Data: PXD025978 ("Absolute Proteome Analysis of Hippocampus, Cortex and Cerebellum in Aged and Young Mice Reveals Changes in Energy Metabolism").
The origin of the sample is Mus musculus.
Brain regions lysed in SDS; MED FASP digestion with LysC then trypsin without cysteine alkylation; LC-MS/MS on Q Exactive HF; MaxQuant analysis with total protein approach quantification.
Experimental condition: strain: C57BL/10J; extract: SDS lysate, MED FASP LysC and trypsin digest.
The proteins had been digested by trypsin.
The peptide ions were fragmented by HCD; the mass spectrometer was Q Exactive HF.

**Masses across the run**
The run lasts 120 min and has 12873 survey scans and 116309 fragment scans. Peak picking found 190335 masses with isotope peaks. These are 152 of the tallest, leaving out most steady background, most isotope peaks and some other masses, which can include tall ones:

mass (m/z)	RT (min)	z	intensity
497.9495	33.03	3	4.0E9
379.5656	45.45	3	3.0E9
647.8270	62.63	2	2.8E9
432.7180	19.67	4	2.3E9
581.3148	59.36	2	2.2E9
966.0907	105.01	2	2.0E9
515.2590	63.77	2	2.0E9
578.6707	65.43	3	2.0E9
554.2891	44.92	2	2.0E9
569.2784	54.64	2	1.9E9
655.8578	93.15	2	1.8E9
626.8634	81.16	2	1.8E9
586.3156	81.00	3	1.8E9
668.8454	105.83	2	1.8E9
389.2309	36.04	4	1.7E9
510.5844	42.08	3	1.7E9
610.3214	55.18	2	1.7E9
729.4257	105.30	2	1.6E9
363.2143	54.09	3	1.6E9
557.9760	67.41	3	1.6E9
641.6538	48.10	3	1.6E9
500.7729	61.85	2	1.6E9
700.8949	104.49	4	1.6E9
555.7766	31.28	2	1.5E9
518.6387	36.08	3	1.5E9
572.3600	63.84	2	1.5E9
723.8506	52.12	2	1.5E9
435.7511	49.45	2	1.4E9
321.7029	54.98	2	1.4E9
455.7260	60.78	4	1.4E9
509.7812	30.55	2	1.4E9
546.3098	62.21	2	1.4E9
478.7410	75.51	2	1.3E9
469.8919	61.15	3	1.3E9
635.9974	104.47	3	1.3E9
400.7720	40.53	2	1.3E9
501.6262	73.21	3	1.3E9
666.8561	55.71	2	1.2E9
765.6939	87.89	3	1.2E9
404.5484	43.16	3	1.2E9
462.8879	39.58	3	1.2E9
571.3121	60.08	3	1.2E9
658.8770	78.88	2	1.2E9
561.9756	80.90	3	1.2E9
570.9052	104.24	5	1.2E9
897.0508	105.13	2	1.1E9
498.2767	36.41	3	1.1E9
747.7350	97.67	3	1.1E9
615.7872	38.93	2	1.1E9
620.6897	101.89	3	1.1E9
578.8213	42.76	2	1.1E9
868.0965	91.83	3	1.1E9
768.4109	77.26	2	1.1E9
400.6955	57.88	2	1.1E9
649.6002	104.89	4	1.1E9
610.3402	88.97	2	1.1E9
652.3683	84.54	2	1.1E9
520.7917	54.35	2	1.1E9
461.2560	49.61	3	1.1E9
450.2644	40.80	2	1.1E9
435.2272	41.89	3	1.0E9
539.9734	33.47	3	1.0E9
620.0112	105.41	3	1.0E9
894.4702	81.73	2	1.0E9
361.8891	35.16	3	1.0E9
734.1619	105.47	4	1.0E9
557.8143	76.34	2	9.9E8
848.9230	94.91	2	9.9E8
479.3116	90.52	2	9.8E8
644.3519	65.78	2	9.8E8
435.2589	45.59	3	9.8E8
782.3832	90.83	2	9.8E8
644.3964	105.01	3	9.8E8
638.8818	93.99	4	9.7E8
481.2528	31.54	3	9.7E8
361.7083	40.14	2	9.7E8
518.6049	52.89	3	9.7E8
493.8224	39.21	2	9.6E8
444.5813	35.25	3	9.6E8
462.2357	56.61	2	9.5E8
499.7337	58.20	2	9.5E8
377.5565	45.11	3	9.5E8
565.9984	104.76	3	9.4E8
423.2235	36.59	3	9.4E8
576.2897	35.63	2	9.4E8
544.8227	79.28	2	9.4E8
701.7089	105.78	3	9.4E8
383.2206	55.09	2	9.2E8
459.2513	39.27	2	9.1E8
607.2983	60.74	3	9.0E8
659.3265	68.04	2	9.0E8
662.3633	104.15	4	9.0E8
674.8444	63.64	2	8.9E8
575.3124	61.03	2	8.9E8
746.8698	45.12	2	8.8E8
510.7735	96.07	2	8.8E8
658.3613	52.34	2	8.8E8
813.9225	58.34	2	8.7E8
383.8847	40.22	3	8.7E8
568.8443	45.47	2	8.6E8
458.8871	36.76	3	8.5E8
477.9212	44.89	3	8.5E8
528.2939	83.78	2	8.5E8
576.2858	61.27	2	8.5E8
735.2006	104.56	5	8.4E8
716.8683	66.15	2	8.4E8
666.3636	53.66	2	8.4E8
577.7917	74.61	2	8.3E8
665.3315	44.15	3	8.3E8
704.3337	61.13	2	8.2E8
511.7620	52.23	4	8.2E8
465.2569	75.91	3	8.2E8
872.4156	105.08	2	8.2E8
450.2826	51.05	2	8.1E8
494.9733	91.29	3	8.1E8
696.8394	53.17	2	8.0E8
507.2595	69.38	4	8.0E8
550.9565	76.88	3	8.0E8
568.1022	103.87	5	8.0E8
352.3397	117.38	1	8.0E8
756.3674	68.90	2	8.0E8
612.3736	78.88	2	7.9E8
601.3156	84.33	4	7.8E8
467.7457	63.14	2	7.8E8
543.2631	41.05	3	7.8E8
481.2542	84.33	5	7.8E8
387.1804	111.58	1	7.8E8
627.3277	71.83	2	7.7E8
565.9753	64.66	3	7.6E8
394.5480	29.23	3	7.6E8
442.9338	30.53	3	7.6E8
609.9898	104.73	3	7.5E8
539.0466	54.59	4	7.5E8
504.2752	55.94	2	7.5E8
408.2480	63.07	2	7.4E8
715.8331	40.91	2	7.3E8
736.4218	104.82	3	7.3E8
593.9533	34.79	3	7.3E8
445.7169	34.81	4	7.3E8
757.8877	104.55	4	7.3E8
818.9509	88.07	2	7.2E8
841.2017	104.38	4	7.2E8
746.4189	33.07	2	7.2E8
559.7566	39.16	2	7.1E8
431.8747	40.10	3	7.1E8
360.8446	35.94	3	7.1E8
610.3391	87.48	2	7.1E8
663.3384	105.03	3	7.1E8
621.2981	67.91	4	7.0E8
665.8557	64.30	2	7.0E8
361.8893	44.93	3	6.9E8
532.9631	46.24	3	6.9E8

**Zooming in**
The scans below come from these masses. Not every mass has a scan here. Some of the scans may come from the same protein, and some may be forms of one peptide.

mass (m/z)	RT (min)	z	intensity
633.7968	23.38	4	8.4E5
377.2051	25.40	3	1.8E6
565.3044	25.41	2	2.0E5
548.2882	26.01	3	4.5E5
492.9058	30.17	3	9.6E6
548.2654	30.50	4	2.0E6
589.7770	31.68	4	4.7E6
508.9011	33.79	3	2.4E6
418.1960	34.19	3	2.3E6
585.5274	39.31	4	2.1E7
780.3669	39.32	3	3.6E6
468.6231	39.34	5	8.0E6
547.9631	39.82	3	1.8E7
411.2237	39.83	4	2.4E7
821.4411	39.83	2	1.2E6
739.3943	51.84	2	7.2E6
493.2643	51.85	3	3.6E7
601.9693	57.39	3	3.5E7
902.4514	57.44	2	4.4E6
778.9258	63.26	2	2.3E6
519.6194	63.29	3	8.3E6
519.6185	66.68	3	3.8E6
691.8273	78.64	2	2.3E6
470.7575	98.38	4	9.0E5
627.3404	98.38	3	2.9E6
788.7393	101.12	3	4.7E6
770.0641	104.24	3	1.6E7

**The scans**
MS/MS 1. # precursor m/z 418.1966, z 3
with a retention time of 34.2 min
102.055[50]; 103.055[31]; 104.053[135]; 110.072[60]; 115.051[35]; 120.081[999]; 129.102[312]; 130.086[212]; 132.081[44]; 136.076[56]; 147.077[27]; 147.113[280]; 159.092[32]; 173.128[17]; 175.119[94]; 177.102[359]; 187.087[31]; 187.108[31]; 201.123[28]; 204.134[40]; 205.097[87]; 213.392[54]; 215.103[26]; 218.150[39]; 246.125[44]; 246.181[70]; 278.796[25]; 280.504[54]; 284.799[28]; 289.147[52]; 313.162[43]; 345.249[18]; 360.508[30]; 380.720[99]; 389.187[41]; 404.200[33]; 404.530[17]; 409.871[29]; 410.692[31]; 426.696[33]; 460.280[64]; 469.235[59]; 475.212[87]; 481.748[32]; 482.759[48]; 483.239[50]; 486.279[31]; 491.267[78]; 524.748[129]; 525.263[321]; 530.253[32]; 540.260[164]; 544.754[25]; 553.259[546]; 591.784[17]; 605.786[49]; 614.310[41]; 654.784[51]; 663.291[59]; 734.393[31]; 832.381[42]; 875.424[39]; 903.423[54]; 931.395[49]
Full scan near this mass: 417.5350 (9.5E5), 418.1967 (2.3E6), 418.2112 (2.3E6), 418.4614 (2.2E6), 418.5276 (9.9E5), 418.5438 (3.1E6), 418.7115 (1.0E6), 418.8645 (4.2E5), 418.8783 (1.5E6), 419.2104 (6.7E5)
Candidate: FGVEQDRMDR [99%]
Matched peaks: 102.055 [Imm-E], 104.053 [Imm-M], 120.081 [Imm-F], 175.119 [y(1)+], 177.102 [a(2)+], 187.087 [b(2)-H2O+], 205.097 [b(2)+], 289.147 [y(4)++], 410.692 [y(6)++], 475.212 [y(7)++], 524.748 [y(8)++], 553.259 [y(9)++], 931.395 [y(7)-H2O+]

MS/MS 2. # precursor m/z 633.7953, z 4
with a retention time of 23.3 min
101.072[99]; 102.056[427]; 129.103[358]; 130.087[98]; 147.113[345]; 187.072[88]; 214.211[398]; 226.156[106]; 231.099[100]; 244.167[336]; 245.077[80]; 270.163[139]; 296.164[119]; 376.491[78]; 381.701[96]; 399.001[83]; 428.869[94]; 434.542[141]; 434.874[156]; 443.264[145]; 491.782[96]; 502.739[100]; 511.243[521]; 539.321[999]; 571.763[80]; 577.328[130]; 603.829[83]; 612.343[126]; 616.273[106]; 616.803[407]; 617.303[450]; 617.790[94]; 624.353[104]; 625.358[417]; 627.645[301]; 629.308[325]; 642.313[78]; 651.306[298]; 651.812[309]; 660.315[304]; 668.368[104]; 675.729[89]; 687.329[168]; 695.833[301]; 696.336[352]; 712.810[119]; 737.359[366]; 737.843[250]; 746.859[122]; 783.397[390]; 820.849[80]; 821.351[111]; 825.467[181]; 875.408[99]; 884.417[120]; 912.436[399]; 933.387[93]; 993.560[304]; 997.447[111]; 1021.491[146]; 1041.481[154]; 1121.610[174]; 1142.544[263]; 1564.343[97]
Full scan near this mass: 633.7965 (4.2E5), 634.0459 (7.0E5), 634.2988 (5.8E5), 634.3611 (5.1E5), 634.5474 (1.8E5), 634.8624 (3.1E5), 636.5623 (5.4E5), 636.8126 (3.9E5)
Candidate: KPRDGAHSGDPNSATEEDEPPTPK [99%]
Matched peaks: 102.056 [Imm-E], 129.103 [y(1)-H2O+], 130.087 [y(1)-NH3+], 147.113 [y(1)+], 226.156 [b(2)+], 231.099 [int. TE], 244.167 [y(2)+], 245.077 [int. ED], 270.163 [y(5)++], 296.164 [int. PPT], 381.701 [b(7)++], 502.739 [b(10)-NH3++], 511.243 [b(10)++], 539.321 [y(5)+], 571.763 [y(10)++], 616.803 [b(12)++], 617.303 [b(12)++ isotope], 625.358 [b(6)+], 629.308 [p-H2O++++], 651.306 [b(13)-H2O++], 651.812 [b(13)-NH3++], 660.315 [b(13)++], 668.368 [y(6)+], 687.329 [b(14)-NH3++], 695.833 [b(14)++], 696.336 [b(14)++ isotope], 737.359 [b(15)-H2O++], 737.843 [b(15)-NH3++], 783.397 [y(7)+], 875.408 [b(17)++], 912.436 [y(8)+], 997.447 [b(19)++], 1021.491 [b(10)+], 1041.481 [y(9)+], 1142.544 [y(10)+]

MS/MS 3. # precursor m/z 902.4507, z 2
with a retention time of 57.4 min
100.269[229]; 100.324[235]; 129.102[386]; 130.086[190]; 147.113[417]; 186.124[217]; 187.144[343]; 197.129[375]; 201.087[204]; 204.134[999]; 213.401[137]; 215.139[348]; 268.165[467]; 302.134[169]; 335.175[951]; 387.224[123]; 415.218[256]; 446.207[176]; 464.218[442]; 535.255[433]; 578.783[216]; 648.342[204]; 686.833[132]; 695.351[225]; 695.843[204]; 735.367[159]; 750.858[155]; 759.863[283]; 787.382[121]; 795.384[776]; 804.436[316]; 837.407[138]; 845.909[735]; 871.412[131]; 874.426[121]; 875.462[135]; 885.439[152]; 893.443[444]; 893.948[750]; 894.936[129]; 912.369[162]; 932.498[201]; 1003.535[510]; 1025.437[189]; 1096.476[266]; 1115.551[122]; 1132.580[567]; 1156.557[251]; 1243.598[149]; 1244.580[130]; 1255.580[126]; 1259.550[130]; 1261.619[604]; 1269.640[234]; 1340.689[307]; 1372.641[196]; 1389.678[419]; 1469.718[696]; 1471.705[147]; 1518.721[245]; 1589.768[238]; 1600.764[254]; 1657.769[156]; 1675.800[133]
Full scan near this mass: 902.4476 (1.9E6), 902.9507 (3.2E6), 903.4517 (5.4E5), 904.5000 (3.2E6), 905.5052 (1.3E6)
Candidate: ITAEQEEAQRIAEMGK [99%]
Matched peaks: 129.102 [y(1)-H2O+], 130.086 [y(1)-NH3+], 147.113 [y(1)+], 186.124 [y(2)-H2O+], 187.144 [a(2)+], 197.129 [b(2)-H2O+], 201.087 [int. AE], 204.134 [y(2)+], 215.139 [b(2)+], 268.165 [b(3)-H2O+], 302.134 [int. TAE], 335.175 [y(3)+], 387.224 [a(4)+], 415.218 [b(4)+], 446.207 [y(4)-H2O+], 464.218 [y(4)+], 535.255 [y(5)+], 578.783 [b(10)++], 648.342 [y(6)+], 686.833 [y(12)-NH3++], 695.351 [y(12)++], 735.367 [b(13)++], 750.858 [y(13)-H2O++], 759.863 [y(13)++], 795.384 [y(14)++], 804.436 [y(7)+], 845.909 [y(15)++], 893.443 [p-H2O++], 893.948 [p-H2O++ isotope], 932.498 [y(8)+], 1003.535 [y(9)+], 1115.551 [y(10)-NH3+], 1132.580 [y(10)+], 1156.557 [b(10)+], 1243.598 [y(11)-H2O+], 1261.619 [y(11)+], 1269.640 [b(11)+], 1340.689 [b(12)+], 1372.641 [y(12)-NH3+], 1389.678 [y(12)+], 1469.718 [b(13)+], 1518.721 [y(13)+], 1589.768 [y(14)+], 1600.764 [b(14)+], 1657.769 [b(15)+]

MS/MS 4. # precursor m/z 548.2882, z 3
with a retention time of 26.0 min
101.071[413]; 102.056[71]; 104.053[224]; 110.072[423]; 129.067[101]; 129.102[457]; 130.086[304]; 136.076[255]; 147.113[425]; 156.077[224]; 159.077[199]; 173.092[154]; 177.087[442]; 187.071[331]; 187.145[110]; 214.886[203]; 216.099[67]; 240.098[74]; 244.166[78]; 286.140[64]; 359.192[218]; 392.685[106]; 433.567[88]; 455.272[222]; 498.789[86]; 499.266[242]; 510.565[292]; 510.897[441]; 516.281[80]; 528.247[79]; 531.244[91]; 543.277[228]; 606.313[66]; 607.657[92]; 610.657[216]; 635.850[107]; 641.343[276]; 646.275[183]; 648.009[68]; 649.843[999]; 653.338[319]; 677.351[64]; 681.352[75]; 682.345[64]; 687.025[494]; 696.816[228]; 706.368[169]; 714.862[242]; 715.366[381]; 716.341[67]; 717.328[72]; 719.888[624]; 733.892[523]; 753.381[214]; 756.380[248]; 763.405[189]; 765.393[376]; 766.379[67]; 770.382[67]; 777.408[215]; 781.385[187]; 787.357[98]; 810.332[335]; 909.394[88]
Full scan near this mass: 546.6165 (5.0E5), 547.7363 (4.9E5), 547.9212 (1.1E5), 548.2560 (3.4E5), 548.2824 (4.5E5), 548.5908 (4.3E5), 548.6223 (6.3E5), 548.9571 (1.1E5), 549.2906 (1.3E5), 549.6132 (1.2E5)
Candidate: LTEAQREVRSQPASA [75%]
Matched peaks: 101.071 [Imm-Q], 102.056 [Imm-E], 159.077 [y(2)-H2O+], 177.087 [y(2)+], 187.145 [a(2)+], 543.277 [b(5)+], 606.313 [y(11)-NH3++], 649.843 [b(11)++], 682.345 [b(6)-NH3+], 714.862 [y(13)++], 715.366 [y(13)++ isotope], 733.892 [b(13)++], 756.380 [y(14)-H2O++], 765.393 [y(14)++], 777.408 [b(14)++]

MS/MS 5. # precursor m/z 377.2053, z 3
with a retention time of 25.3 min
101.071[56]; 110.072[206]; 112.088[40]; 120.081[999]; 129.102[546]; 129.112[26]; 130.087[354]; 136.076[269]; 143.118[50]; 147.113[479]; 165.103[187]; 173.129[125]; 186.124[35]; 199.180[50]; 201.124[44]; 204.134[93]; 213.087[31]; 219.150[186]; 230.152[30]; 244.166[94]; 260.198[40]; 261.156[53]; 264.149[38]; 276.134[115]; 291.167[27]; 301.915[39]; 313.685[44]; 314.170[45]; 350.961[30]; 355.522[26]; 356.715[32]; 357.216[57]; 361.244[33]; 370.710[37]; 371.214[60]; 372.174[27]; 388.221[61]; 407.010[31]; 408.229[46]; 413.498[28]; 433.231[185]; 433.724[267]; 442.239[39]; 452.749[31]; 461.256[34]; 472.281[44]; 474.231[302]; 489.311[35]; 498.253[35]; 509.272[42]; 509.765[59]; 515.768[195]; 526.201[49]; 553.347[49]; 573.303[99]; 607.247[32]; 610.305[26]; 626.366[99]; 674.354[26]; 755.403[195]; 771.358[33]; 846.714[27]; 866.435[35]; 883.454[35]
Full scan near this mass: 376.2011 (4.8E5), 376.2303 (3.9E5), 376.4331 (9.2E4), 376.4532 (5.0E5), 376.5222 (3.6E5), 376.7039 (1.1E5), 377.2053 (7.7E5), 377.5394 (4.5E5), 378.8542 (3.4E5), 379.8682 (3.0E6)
Candidate: VFQEHQTLK [99%]
Matched peaks: 101.071 [Imm-Q], 110.072 [Imm-H], 120.081 [Imm-F], 129.102 [y(1)-H2O+], 130.087 [y(1)-NH3+], 147.113 [y(1)+], 219.150 [a(2)+], 260.198 [y(2)+], 276.134 [int. FQ], 313.685 [y(5)++], 361.244 [y(3)+], 433.231 [y(7)-H2O++], 433.724 [y(7)-NH3++], 442.239 [y(7)++], 472.281 [y(4)-NH3+], 489.311 [y(4)+], 515.768 [y(8)++], 626.366 [y(5)+], 755.403 [y(6)+], 866.435 [y(7)-NH3+], 883.454 [y(7)+]

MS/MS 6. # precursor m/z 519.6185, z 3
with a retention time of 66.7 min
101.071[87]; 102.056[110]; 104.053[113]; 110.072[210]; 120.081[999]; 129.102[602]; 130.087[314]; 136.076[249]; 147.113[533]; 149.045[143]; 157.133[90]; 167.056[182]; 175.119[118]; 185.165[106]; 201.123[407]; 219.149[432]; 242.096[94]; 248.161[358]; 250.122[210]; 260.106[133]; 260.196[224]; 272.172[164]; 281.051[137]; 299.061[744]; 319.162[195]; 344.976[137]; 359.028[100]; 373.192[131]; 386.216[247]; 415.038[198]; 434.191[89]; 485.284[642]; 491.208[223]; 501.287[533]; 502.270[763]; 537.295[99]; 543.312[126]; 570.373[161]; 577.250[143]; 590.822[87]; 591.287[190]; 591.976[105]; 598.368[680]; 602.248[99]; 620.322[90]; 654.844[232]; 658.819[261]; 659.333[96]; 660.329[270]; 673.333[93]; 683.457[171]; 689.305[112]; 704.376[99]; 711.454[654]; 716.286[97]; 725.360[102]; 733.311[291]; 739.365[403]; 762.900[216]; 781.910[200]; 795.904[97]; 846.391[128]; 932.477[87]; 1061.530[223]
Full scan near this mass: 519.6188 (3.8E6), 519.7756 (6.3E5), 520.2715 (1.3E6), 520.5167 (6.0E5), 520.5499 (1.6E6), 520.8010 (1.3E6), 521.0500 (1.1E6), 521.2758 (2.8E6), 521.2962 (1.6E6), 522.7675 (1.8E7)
Candidate: RGISALLLNQGN[+0.9840]GDK [98%]
Matched peaks: 101.071 [Imm-Q], 129.102 [y(1)-H2O+], 130.087 [y(1)-NH3+], 147.113 [y(1)+], 319.162 [y(3)+], 434.191 [y(4)+], 485.284 [b(5)+], 491.208 [y(5)+], 570.373 [a(6)+], 598.368 [b(6)+], 602.248 [y(6)-NH3+], 683.457 [a(7)+], 711.454 [b(7)+], 716.286 [y(7)-NH3+], 733.311 [y(7)+], 846.391 [y(8)+]

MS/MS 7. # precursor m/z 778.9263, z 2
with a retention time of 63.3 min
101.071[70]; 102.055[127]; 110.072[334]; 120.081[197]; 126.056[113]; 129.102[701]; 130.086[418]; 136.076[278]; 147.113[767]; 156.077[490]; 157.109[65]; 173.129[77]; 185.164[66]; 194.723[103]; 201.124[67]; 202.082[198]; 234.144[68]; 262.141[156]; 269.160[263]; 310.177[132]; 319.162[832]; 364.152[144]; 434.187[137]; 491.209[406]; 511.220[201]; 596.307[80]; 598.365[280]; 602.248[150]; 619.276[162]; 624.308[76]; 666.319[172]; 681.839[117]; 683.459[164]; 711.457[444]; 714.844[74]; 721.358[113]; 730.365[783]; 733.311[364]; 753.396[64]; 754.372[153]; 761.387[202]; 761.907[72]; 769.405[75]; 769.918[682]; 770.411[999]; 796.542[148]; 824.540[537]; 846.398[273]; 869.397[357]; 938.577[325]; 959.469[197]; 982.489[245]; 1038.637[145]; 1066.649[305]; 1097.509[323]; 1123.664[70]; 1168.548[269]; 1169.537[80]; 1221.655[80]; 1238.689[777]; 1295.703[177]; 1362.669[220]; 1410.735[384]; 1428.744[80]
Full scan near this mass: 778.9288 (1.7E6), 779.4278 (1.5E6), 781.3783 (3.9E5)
Same neutral mass as scan 6, at another charge, but 3 min earlier. The peaks in common include that scan's b(6)+, b(7)+, y(1)+, y(3)+, y(4)+, y(5)+, y(7)+ and y(8)+.
Candidate: RGISALLLNQGN[+0.9840]GDK [99%]
Matched peaks: 101.071 [Imm-Q], 129.102 [y(1)-H2O+], 130.086 [y(1)-NH3+], 147.113 [y(1)+], 173.129 [int. IS-CO], 201.124 [int. IS], 262.141 [y(2)+], 319.162 [y(3)+], 434.187 [y(4)+], 491.209 [y(5)+], 598.365 [b(6)+], 602.248 [y(6)-NH3+], 619.276 [y(6)+], 683.459 [a(7)+], 711.457 [b(7)+], 733.311 [y(7)+], 769.918 [p-H2O++], 770.411 [p-NH3++], 796.542 [a(8)+], 824.540 [b(8)+], 846.398 [y(8)+], 938.577 [b(9)+], 959.469 [y(9)+], 1038.637 [a(10)+], 1066.649 [b(10)+], 1123.664 [b(11)+], 1221.655 [b(12)-NH3+], 1238.689 [b(12)+], 1295.703 [b(13)+], 1410.735 [b(14)+]

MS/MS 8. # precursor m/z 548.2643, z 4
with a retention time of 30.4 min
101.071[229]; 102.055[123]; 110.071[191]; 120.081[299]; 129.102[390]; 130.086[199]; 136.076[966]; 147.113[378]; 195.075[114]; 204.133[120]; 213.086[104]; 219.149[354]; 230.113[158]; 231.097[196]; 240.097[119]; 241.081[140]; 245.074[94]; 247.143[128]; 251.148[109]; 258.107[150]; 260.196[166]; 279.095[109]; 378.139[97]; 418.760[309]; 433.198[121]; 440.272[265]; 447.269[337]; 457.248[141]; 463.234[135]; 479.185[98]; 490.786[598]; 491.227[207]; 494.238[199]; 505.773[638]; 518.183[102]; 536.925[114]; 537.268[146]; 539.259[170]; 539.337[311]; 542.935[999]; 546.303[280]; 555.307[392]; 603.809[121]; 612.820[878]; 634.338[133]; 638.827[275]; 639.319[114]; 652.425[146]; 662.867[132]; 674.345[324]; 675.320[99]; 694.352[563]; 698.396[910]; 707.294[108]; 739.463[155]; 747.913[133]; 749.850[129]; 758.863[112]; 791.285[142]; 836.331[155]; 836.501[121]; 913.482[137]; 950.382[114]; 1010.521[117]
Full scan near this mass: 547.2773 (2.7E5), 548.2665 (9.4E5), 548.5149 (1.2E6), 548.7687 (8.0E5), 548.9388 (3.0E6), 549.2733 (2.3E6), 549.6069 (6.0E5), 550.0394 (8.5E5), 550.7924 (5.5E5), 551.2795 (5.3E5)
Candidate: LHQDPTQECQPPAAGDRQAK [90%]
Matched peaks: 101.071 [Imm-Q], 102.055 [Imm-E], 110.071 [Imm-H], 129.102 [y(1)-H2O+], 130.086 [y(1)-NH3+], 147.113 [y(1)+], 251.148 [b(2)+], 457.248 [y(9)++], 494.238 [b(4)+], 505.773 [y(10)++], 674.345 [y(6)+], 675.320 [b(6)-NH3+], 749.850 [y(14)++], 913.482 [y(9)+], 1010.521 [y(10)+]

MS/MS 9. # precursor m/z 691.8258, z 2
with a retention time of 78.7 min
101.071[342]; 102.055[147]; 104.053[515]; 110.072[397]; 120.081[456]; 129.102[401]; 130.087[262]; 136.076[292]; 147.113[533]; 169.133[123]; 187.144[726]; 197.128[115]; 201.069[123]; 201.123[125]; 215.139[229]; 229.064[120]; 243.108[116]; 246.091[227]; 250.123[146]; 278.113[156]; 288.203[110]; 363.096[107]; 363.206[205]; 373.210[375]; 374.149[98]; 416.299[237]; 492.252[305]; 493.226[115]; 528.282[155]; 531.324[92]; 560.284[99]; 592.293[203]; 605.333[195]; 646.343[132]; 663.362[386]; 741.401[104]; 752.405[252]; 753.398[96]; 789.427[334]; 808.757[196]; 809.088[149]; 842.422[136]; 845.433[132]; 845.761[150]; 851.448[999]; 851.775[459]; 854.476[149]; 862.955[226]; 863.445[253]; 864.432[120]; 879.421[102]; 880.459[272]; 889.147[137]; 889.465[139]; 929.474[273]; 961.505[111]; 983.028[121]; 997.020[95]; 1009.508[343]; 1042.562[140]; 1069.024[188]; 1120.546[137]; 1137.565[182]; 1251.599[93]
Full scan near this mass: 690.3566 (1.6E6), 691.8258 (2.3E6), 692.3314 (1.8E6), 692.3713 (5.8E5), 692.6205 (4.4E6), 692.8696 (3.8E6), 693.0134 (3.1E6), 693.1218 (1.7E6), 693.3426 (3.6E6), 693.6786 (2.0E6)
Candidate: MNQEQFIELCK [99%]
Matched peaks: 101.071 [Imm-Q], 102.055 [Imm-E], 104.053 [Imm-M], 120.081 [Imm-F], 129.102 [y(1)-H2O+], 130.087 [y(1)-NH3+], 147.113 [y(1)+], 229.064 [b(2)-NH3+], 246.091 [b(2)+], 250.123 [y(2)+], 363.206 [y(3)+], 374.149 [b(3)+], 492.252 [y(4)+], 560.284 [y(9)-H2O++], 605.333 [y(5)+], 752.405 [y(6)+], 863.445 [y(7)-NH3+], 880.459 [y(7)+], 1009.508 [y(8)+], 1120.546 [y(9)-NH3+], 1137.565 [y(9)+], 1251.599 [y(10)+]

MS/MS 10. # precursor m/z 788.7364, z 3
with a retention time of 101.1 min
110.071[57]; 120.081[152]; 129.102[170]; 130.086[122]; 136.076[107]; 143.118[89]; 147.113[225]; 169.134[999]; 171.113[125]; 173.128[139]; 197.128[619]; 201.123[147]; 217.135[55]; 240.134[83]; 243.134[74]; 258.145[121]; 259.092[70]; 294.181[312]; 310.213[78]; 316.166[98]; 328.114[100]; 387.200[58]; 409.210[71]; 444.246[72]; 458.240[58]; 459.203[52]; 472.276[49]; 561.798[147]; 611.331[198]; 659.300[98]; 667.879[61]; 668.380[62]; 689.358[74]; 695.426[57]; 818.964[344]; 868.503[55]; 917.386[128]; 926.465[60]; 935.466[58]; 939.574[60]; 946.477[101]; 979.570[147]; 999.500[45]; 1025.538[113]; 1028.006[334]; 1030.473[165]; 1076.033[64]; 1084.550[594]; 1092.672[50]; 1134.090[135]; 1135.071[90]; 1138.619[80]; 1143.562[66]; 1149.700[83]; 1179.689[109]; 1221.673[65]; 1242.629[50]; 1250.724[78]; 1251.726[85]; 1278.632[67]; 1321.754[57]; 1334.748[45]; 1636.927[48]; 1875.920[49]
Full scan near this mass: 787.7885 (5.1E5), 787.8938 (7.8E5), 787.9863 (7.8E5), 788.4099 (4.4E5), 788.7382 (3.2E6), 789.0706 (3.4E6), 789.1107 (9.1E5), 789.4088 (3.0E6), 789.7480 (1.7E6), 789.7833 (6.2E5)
Candidate: PVLGENNRLEVIIEESYDFK [90%]
Matched peaks: 120.081 [Imm-F], 129.102 [y(1)-H2O+], 130.086 [y(1)-NH3+], 136.076 [Imm-Y], 143.118 [int. LG-CO], 147.113 [y(1)+], 169.134 [a(2)+], 171.113 [int. LG], 197.128 [b(2)+], 243.134 [int. LE], 259.092 [int. EE], 294.181 [y(2)+], 310.213 [b(3)+], 409.210 [y(3)+], 459.203 [y(7)++], 561.798 [b(10)++], 611.331 [b(11)++], 659.300 [y(5)+], 667.879 [b(12)++], 668.380 [b(12)++ isotope], 917.386 [y(7)+], 926.465 [y(15)-NH3++], 999.500 [y(16)++], 1028.006 [y(17)++], 1030.473 [y(8)+], 1076.033 [y(18)-NH3++], 1084.550 [y(18)++], 1134.090 [y(19)++], 1143.562 [y(9)+], 1221.673 [b(11)+], 1242.629 [y(10)+], 1334.748 [b(12)+]

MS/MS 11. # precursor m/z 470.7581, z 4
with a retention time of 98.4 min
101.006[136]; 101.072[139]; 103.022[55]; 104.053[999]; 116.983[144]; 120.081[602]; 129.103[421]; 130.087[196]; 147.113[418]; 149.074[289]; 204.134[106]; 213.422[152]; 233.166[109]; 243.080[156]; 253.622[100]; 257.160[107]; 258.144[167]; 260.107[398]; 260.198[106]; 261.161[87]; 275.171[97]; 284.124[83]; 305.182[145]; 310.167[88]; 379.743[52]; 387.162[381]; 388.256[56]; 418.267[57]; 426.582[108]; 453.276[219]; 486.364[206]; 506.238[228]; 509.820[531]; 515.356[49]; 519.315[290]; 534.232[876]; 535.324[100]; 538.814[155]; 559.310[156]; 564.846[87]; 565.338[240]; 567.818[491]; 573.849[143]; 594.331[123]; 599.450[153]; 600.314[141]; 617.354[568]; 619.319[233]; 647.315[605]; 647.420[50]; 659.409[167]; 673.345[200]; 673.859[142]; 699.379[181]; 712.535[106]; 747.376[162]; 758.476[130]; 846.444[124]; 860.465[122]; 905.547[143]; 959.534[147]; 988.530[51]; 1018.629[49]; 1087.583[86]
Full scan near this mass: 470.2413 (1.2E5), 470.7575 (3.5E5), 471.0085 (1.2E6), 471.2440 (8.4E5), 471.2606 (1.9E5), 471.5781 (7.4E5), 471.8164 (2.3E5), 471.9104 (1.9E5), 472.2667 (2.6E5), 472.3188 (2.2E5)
Candidate: DRDFLVQRISDFLQK [99%]
Matched peaks: 101.072 [Imm-Q], 120.081 [Imm-F], 129.103 [y(1)-H2O+], 130.087 [y(1)-NH3+], 147.113 [y(1)+], 257.160 [y(2)-H2O+], 258.144 [y(2)-NH3+], 275.171 [y(2)+], 387.162 [b(3)+], 388.256 [y(3)+], 506.238 [a(4)+], 534.232 [b(4)+], 535.324 [y(4)+], 559.310 [y(9)-NH3++], 567.818 [y(9)++], 617.354 [y(10)++], 619.319 [a(5)+], 647.315 [b(5)+], 673.345 [b(11)++]

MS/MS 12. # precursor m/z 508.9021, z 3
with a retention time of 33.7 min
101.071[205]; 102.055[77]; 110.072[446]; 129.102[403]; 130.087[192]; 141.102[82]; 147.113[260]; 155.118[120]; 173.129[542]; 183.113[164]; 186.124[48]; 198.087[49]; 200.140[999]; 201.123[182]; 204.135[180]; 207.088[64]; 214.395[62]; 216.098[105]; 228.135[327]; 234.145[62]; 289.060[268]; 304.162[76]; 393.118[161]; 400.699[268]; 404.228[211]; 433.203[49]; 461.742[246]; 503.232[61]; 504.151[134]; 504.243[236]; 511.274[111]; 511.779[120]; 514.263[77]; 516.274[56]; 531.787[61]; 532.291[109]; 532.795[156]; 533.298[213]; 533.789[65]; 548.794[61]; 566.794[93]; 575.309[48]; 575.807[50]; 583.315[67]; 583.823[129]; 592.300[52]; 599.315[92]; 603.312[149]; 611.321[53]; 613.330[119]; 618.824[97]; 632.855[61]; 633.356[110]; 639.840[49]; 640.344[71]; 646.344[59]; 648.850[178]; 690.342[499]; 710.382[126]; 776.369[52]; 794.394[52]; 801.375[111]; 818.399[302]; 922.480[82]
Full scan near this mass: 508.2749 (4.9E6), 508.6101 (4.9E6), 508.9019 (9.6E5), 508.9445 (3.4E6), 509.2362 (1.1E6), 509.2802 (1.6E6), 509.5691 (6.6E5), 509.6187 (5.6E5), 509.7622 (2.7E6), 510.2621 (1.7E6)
Candidate: HC[+47.9847]SQVDSVRGFGGK [90%]
Matched peaks: 101.071 [Imm-Q], 110.072 [Imm-H], 129.102 [y(1)-H2O+], 130.087 [y(1)-NH3+], 147.113 [y(1)+], 186.124 [y(2)-H2O+], 204.135 [y(2)+], 289.060 [b(2)+], 404.228 [y(8)++], 461.742 [y(9)++], 503.232 [p-NH3+++], 504.151 [b(4)+], 511.274 [y(10)++], 511.779 [y(10)++ isotope], 566.794 [y(11)-NH3++], 575.309 [y(11)++], 575.807 [y(11)++ isotope], 618.824 [y(12)++], 922.480 [y(9)+]

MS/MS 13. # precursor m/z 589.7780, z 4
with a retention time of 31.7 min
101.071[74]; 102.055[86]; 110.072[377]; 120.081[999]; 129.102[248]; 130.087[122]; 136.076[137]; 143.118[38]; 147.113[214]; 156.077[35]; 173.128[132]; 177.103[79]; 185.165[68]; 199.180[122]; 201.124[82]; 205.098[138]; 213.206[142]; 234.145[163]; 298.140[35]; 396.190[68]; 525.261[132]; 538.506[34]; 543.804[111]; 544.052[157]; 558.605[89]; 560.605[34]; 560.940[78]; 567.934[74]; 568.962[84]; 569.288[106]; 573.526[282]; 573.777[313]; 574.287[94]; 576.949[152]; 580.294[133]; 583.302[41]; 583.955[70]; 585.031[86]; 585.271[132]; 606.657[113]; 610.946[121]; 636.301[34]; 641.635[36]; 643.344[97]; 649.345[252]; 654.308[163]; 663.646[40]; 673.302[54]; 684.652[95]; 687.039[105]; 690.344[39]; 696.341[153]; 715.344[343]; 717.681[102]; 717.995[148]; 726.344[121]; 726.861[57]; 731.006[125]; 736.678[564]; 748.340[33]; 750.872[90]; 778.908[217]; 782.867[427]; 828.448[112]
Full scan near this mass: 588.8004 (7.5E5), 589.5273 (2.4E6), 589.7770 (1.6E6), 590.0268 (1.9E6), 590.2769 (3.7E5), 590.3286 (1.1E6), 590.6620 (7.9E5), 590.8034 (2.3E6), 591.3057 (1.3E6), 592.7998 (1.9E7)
Candidate: FGVEQDRM[+15.9949]DRSAVGHEYQSK at M+1 [99%]
Matched peaks: 101.071 [Imm-Q], 102.055 [Imm-E], 110.072 [Imm-H], 120.081 [Imm-F], 129.102 [y(1)-H2O+], 130.087 [y(1)-NH3+], 136.076 [Imm-Y], 147.113 [y(1)+], 177.103 [a(2)+], 205.098 [b(2)+], 234.145 [y(2)+], 396.190 [y(6)++], 538.506 [y(18)++++], 560.605 [y(14)+++], 560.940 [y(14)+++ isotope], 567.934 [b(15)+++], 573.526 [p-CH4SO++++], 573.777 [p-CH4SO++++ isotope], 585.031 [p-H2O++++], 585.271 [p-NH3++++], 610.946 [b(16)+++], 636.301 [y(5)-H2O+], 641.635 [y(16)+++], 654.308 [y(5)+], 684.652 [y(17)+++], 717.681 [y(18)+++], 736.678 [y(19)+++], 782.867 [b(14)++]

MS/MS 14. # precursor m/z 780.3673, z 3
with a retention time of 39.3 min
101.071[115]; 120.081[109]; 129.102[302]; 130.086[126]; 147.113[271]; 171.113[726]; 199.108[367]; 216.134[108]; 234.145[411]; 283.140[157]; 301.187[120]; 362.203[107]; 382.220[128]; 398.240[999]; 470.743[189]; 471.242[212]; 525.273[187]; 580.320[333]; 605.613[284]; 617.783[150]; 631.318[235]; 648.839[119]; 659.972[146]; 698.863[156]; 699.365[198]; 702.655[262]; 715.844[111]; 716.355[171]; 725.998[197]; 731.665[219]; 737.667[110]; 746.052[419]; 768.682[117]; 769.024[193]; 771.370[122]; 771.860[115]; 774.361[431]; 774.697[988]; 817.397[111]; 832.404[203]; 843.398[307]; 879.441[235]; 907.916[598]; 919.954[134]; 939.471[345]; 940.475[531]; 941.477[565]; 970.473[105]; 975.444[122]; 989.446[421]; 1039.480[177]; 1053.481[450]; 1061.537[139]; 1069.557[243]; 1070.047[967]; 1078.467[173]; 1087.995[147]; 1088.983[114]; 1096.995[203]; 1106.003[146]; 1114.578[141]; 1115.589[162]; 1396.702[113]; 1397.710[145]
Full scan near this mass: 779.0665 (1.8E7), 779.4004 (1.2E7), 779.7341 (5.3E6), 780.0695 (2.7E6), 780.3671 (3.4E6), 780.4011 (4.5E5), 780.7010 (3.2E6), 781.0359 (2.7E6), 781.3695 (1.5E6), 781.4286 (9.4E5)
Candidate: FGVEQDRMDRSAVGHEYQSK [90%]
Matched peaks: 101.071 [Imm-Q], 120.081 [Imm-F], 129.102 [y(1)-H2O+], 130.086 [y(1)-NH3+], 147.113 [y(1)+], 216.134 [y(2)-H2O+], 234.145 [y(2)+], 362.203 [y(3)+], 525.273 [y(4)+], 617.783 [b(10)++], 631.318 [y(11)++], 774.361 [p-H2O+++], 774.697 [p-NH3+++], 832.404 [b(7)+], 843.398 [b(15)++], 907.916 [b(16)++], 989.446 [b(17)++], 1053.481 [b(18)++], 1078.467 [b(9)+], 1087.995 [b(19)-H2O++], 1096.995 [b(19)++]

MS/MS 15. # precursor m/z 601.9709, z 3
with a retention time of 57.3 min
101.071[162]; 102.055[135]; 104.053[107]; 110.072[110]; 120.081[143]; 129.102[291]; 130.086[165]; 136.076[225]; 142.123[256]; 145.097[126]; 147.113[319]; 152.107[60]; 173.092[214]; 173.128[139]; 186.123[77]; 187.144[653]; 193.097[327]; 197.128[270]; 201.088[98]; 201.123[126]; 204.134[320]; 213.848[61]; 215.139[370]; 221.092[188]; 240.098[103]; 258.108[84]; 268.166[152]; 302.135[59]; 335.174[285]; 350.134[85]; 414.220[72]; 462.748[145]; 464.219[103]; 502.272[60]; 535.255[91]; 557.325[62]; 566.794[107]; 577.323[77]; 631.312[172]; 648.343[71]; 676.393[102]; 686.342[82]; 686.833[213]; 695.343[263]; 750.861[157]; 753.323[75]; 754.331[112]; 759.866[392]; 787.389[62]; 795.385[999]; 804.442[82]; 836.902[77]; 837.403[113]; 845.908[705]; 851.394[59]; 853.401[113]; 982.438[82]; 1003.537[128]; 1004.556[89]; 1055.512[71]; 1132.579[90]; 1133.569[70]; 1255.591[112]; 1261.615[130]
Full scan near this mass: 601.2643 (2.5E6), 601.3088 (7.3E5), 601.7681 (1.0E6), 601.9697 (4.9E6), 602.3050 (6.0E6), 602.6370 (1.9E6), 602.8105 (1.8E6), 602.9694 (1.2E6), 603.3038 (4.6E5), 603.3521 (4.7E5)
Same neutral mass as scan 3, at another charge and at about the same time. The peaks in common include scan 3's y(7)+, y(9)+, y(10)+, y(11)+, y(12)++, y(13)++, y(14)++ and y(15)++.
Candidate: ITAEQEEAQRIAEMGK [99%]
Matched peaks: 101.071 [Imm-Q], 102.055 [Imm-E], 104.053 [Imm-M], 129.102 [y(1)-H2O+], 130.086 [y(1)-NH3+], 145.097 [int. TA-CO], 147.113 [y(1)+], 173.092 [int. TA], 186.123 [y(2)-H2O+], 187.144 [a(2)+], 197.128 [b(2)-H2O+], 201.088 [int. AE], 204.134 [y(2)+], 215.139 [b(2)+], 240.098 [int. EQ-H2O], 258.108 [int. EQ], 268.166 [b(3)-H2O+], 302.135 [int. TAE], 335.174 [y(3)+], 464.219 [y(4)+], 502.272 [y(9)++], 535.255 [y(5)+], 566.794 [y(10)++], 631.312 [y(11)++], 648.343 [y(6)+], 686.342 [y(12)-H2O++], 686.833 [y(12)-NH3++], 695.343 [y(12)++], 750.861 [y(13)-H2O++], 759.866 [y(13)++], 795.385 [y(14)++], 804.442 [y(7)+], 836.902 [y(15)-H2O++], 837.403 [y(15)-NH3++], 845.908 [y(15)++], 1003.537 [y(9)+], 1132.579 [y(10)+], 1261.615 [y(11)+]

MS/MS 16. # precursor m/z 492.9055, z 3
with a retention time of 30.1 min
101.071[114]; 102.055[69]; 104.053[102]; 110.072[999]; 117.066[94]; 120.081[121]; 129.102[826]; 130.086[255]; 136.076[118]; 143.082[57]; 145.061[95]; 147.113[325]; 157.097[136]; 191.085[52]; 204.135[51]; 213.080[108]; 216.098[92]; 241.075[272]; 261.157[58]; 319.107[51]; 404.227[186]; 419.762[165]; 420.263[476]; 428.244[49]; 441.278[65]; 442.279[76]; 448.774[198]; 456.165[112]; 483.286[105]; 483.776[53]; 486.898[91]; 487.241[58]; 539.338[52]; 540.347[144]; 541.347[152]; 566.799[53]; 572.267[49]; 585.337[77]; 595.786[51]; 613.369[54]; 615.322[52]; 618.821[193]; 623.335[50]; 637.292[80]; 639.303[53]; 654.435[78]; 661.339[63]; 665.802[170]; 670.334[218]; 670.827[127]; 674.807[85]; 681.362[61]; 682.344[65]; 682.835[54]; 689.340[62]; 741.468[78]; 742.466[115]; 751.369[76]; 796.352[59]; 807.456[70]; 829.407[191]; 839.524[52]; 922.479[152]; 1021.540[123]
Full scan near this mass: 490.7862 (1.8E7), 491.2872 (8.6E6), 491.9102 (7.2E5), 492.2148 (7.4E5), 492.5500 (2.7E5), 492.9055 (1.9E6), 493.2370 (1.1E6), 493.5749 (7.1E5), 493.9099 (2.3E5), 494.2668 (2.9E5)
Compared with scan 12, this peptide measures about 47.99 Da lighter. Recurring here: that scan's y(1)+, y(2)+, y(8)++, y(9)+ and y(12)++. Moved by the same mass: scan 12's b(2)+ to 241.075, b(4)+ to 456.165.
Candidate: HCSQVDSVRGFGGK [99%]
Matched peaks: 101.071 [Imm-Q], 110.072 [Imm-H], 120.081 [Imm-F], 129.102 [y(1)-H2O+], 130.086 [y(1)-NH3+], 147.113 [y(1)+], 204.135 [y(2)+], 213.080 [a(2)+], 216.098 [int. SQ], 241.075 [b(2)+], 261.157 [y(3)+], 319.107 [int. CSQ], 404.227 [y(8)++], 456.165 [b(4)+], 486.898 [p-H2O+++], 566.799 [y(11)-NH3++], 618.821 [y(12)++], 637.292 [b(12)++], 665.802 [b(13)++], 670.334 [y(13)++], 807.456 [y(8)+], 922.479 [y(9)+], 1021.540 [y(10)+]

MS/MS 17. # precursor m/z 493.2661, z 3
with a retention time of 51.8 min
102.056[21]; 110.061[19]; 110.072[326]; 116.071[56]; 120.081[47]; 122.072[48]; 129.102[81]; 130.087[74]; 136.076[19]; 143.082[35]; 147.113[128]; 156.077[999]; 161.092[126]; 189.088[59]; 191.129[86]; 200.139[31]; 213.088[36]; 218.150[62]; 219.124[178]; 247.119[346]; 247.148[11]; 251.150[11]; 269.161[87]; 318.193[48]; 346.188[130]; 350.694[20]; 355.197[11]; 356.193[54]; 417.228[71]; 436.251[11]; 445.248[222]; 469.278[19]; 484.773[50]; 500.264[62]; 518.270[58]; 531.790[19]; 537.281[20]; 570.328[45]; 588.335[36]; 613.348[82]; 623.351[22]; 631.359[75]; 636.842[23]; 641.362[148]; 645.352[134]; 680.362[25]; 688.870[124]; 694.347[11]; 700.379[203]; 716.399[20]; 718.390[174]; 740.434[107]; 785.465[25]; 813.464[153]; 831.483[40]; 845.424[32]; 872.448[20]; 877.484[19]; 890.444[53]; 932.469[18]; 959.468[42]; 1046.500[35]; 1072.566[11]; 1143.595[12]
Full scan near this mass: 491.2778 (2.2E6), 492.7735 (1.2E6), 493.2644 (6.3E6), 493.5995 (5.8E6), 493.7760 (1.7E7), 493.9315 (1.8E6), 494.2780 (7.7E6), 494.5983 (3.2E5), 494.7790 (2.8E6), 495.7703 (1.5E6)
Candidate: TSNIRANFENLAK [99%]
Matched peaks: 102.056 [Imm-E], 120.081 [Imm-F], 129.102 [y(1)-H2O+], 130.087 [y(1)-NH3+], 147.113 [y(1)+], 161.092 [a(2)+], 189.088 [b(2)+], 200.139 [y(2)-H2O+], 218.150 [y(2)+], 531.790 [y(9)++], 588.335 [y(10)++], 636.842 [y(11)-NH3++], 645.352 [y(11)++], 680.362 [y(12)-NH3++], 688.870 [y(12)++]

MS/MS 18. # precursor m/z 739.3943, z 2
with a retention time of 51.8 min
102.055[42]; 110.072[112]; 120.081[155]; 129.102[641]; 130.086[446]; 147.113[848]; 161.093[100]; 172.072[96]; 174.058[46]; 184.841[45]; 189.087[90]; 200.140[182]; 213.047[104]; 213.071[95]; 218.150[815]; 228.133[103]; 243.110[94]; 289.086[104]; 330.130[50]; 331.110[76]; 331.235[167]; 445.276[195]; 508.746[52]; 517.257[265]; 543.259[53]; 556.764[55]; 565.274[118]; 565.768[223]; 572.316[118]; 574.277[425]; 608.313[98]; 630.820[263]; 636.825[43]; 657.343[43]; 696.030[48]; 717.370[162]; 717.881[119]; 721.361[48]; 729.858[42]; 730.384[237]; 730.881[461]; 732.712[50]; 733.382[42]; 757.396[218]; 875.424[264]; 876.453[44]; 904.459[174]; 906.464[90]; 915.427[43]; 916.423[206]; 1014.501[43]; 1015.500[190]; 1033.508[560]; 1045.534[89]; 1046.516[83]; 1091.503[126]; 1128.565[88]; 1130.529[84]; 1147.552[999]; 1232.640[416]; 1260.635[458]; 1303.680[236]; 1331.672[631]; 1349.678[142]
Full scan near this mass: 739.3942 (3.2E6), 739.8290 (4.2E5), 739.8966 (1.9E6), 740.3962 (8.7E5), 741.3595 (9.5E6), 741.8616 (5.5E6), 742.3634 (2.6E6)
The same neutral mass as scan 17, at another charge and at about the same time. Recurring here: that scan's b(2)+, y(1)+ and y(2)+.
Candidate: TSNIRANFENLAK [99%]
Matched peaks: 102.055 [Imm-E], 120.081 [Imm-F], 129.102 [y(1)-H2O+], 130.086 [y(1)-NH3+], 147.113 [y(1)+], 161.093 [a(2)+], 189.087 [b(2)+], 200.140 [y(2)-H2O+], 218.150 [y(2)+], 228.133 [int. NI], 331.235 [y(3)+], 445.276 [y(4)+], 508.746 [b(9)-NH3++], 517.257 [b(9)++], 565.274 [b(10)-H2O++], 565.768 [b(10)-NH3++], 572.316 [b(5)+], 574.277 [b(10)++], 630.820 [b(11)++], 730.384 [p-H2O++], 730.881 [p-NH3++], 757.396 [b(7)+], 904.459 [b(8)+], 906.464 [y(8)+], 1015.500 [b(9)-H2O+], 1033.508 [b(9)+], 1045.534 [y(9)-NH3+], 1130.529 [b(10)-NH3+], 1147.552 [b(10)+], 1232.640 [a(11)+], 1260.635 [b(11)+], 1303.680 [a(12)+], 1331.672 [b(12)+]

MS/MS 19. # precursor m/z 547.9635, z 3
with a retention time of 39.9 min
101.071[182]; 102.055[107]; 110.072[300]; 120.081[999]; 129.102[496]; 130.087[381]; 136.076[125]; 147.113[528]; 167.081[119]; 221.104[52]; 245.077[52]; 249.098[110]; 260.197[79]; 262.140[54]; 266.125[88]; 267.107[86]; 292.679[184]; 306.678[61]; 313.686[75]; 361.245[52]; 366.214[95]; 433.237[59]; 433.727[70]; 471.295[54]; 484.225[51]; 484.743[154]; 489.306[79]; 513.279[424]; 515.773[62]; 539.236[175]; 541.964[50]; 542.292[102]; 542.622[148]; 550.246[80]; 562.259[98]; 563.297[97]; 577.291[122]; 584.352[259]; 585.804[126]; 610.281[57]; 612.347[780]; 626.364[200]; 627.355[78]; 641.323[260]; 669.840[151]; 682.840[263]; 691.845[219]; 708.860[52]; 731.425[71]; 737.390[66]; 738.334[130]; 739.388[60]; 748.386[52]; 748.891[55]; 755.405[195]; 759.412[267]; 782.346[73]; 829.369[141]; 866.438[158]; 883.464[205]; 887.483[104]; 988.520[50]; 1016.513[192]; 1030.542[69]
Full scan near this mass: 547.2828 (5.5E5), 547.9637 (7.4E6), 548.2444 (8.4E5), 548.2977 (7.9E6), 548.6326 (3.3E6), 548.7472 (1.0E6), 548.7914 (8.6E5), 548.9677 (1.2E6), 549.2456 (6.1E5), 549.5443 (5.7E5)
Compared with scan 5, the neutral mass is about 512.27 Da heavier. Shared peaks include that scan's y(2)+, y(3)+, y(4)+, y(5)+, y(5)++, y(6)+, y(7)+ and y(8)++.
Candidate: LRENVFQEHQTLK [99%]
Matched peaks: 101.071 [Imm-Q], 102.055 [Imm-E], 110.072 [Imm-H], 120.081 [Imm-F], 129.102 [y(1)-H2O+], 130.087 [y(1)-NH3+], 147.113 [y(1)+], 249.098 [int. EH-H2O], 260.197 [y(2)+], 266.125 [int. HQ], 267.107 [int. EH], 306.678 [b(5)++], 313.686 [y(5)++], 361.245 [y(3)+], 433.727 [y(7)-NH3++], 471.295 [y(4)-H2O+], 489.306 [y(4)+], 513.279 [b(4)+], 515.773 [y(8)++], 541.964 [p-H2O+++], 542.292 [p-NH3+++], 542.622 [p-NH3+++ isotope], 577.291 [b(9)++], 584.352 [a(5)+], 612.347 [b(5)+], 626.364 [y(5)+], 641.323 [b(10)++], 682.840 [b(11)-H2O++], 691.845 [b(11)++], 731.425 [a(6)+], 737.390 [y(6)-H2O+], 739.388 [b(12)-H2O++], 748.386 [b(12)++], 748.891 [b(12)++ isotope], 755.405 [y(6)+], 759.412 [b(6)+], 866.438 [y(7)-NH3+], 883.464 [y(7)+], 887.483 [b(7)+], 988.520 [a(8)+], 1016.513 [b(8)+], 1030.542 [y(8)+]

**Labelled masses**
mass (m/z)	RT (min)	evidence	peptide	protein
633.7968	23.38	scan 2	KPRDGAHSGDPNSATEEDEPPTPK	Tbc1d9b
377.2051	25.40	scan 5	VFQEHQTLK	Cttn
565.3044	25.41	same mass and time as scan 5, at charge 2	VFQEHQTLK	Cttn
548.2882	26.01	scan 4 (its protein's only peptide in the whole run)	LTEAQREVRSQPASA (uncertain)	Tmc7, if the peptide is right (rests on one peptide)
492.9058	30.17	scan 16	HCSQVDSVRGFGGK	Cttn
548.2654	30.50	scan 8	LHQDPTQECQPPAAGDRQAK	Tbc1d9b
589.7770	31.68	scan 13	FGVEQDRM[+15.9949]DRSAVGHEYQSK at M+1	Cttn
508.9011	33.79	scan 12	HC[+47.9847]SQVDSVRGFGGK	Cttn
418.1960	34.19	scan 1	FGVEQDRMDR	Cttn
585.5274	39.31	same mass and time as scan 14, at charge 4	FGVEQDRMDRSAVGHEYQSK	Cttn
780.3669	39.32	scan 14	FGVEQDRMDRSAVGHEYQSK	Cttn
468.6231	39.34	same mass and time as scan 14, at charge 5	FGVEQDRMDRSAVGHEYQSK	Cttn
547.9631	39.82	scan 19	LRENVFQEHQTLK	Cttn
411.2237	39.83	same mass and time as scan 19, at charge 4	LRENVFQEHQTLK	Cttn
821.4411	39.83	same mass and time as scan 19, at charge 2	LRENVFQEHQTLK	Cttn
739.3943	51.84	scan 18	TSNIRANFENLAK	Cttn
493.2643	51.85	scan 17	TSNIRANFENLAK	Cttn
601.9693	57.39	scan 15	ITAEQEEAQRIAEMGK	Slc8a2
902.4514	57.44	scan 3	ITAEQEEAQRIAEMGK	Slc8a2
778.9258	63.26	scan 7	RGISALLLNQGN[+0.9840]GDK	Slc8a2
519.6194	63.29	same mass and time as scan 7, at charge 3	RGISALLLNQGN[+0.9840]GDK	Slc8a2
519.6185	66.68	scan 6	RGISALLLNQGN[+0.9840]GDK	Slc8a2
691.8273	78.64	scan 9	MNQEQFIELCK	Tbc1d9b
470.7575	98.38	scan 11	DRDFLVQRISDFLQK	Tbc1d9b
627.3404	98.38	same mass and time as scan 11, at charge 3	DRDFLVQRISDFLQK	Tbc1d9b
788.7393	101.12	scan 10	PVLGENNRLEVIIEESYDFK	Slc8a2
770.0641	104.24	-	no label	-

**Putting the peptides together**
- Scans 1, 5, 12, 13, 14, 16, 17, 18 and 19: 6 peptides of Src substrate cortactin (Cttn, Q60598). These scans cover residues 58-70, 88-107, 111-124 and 347-359 of its 546 residues.
- Scans 2, 8, 9 and 11: 4 peptides of TBC1 domain family member 9B (Tbc1d9b, Q5SVR0). These scans cover residues 382-396, 1025-1035 and 1078-1121 of its 1263 residues.
- Scans 3, 6, 7, 10 and 15: 3 peptides of Sodium/calcium exchanger 2 (Slc8a2, Q8K596). These scans cover residues 619-633 and 635-670 of its 921 residues.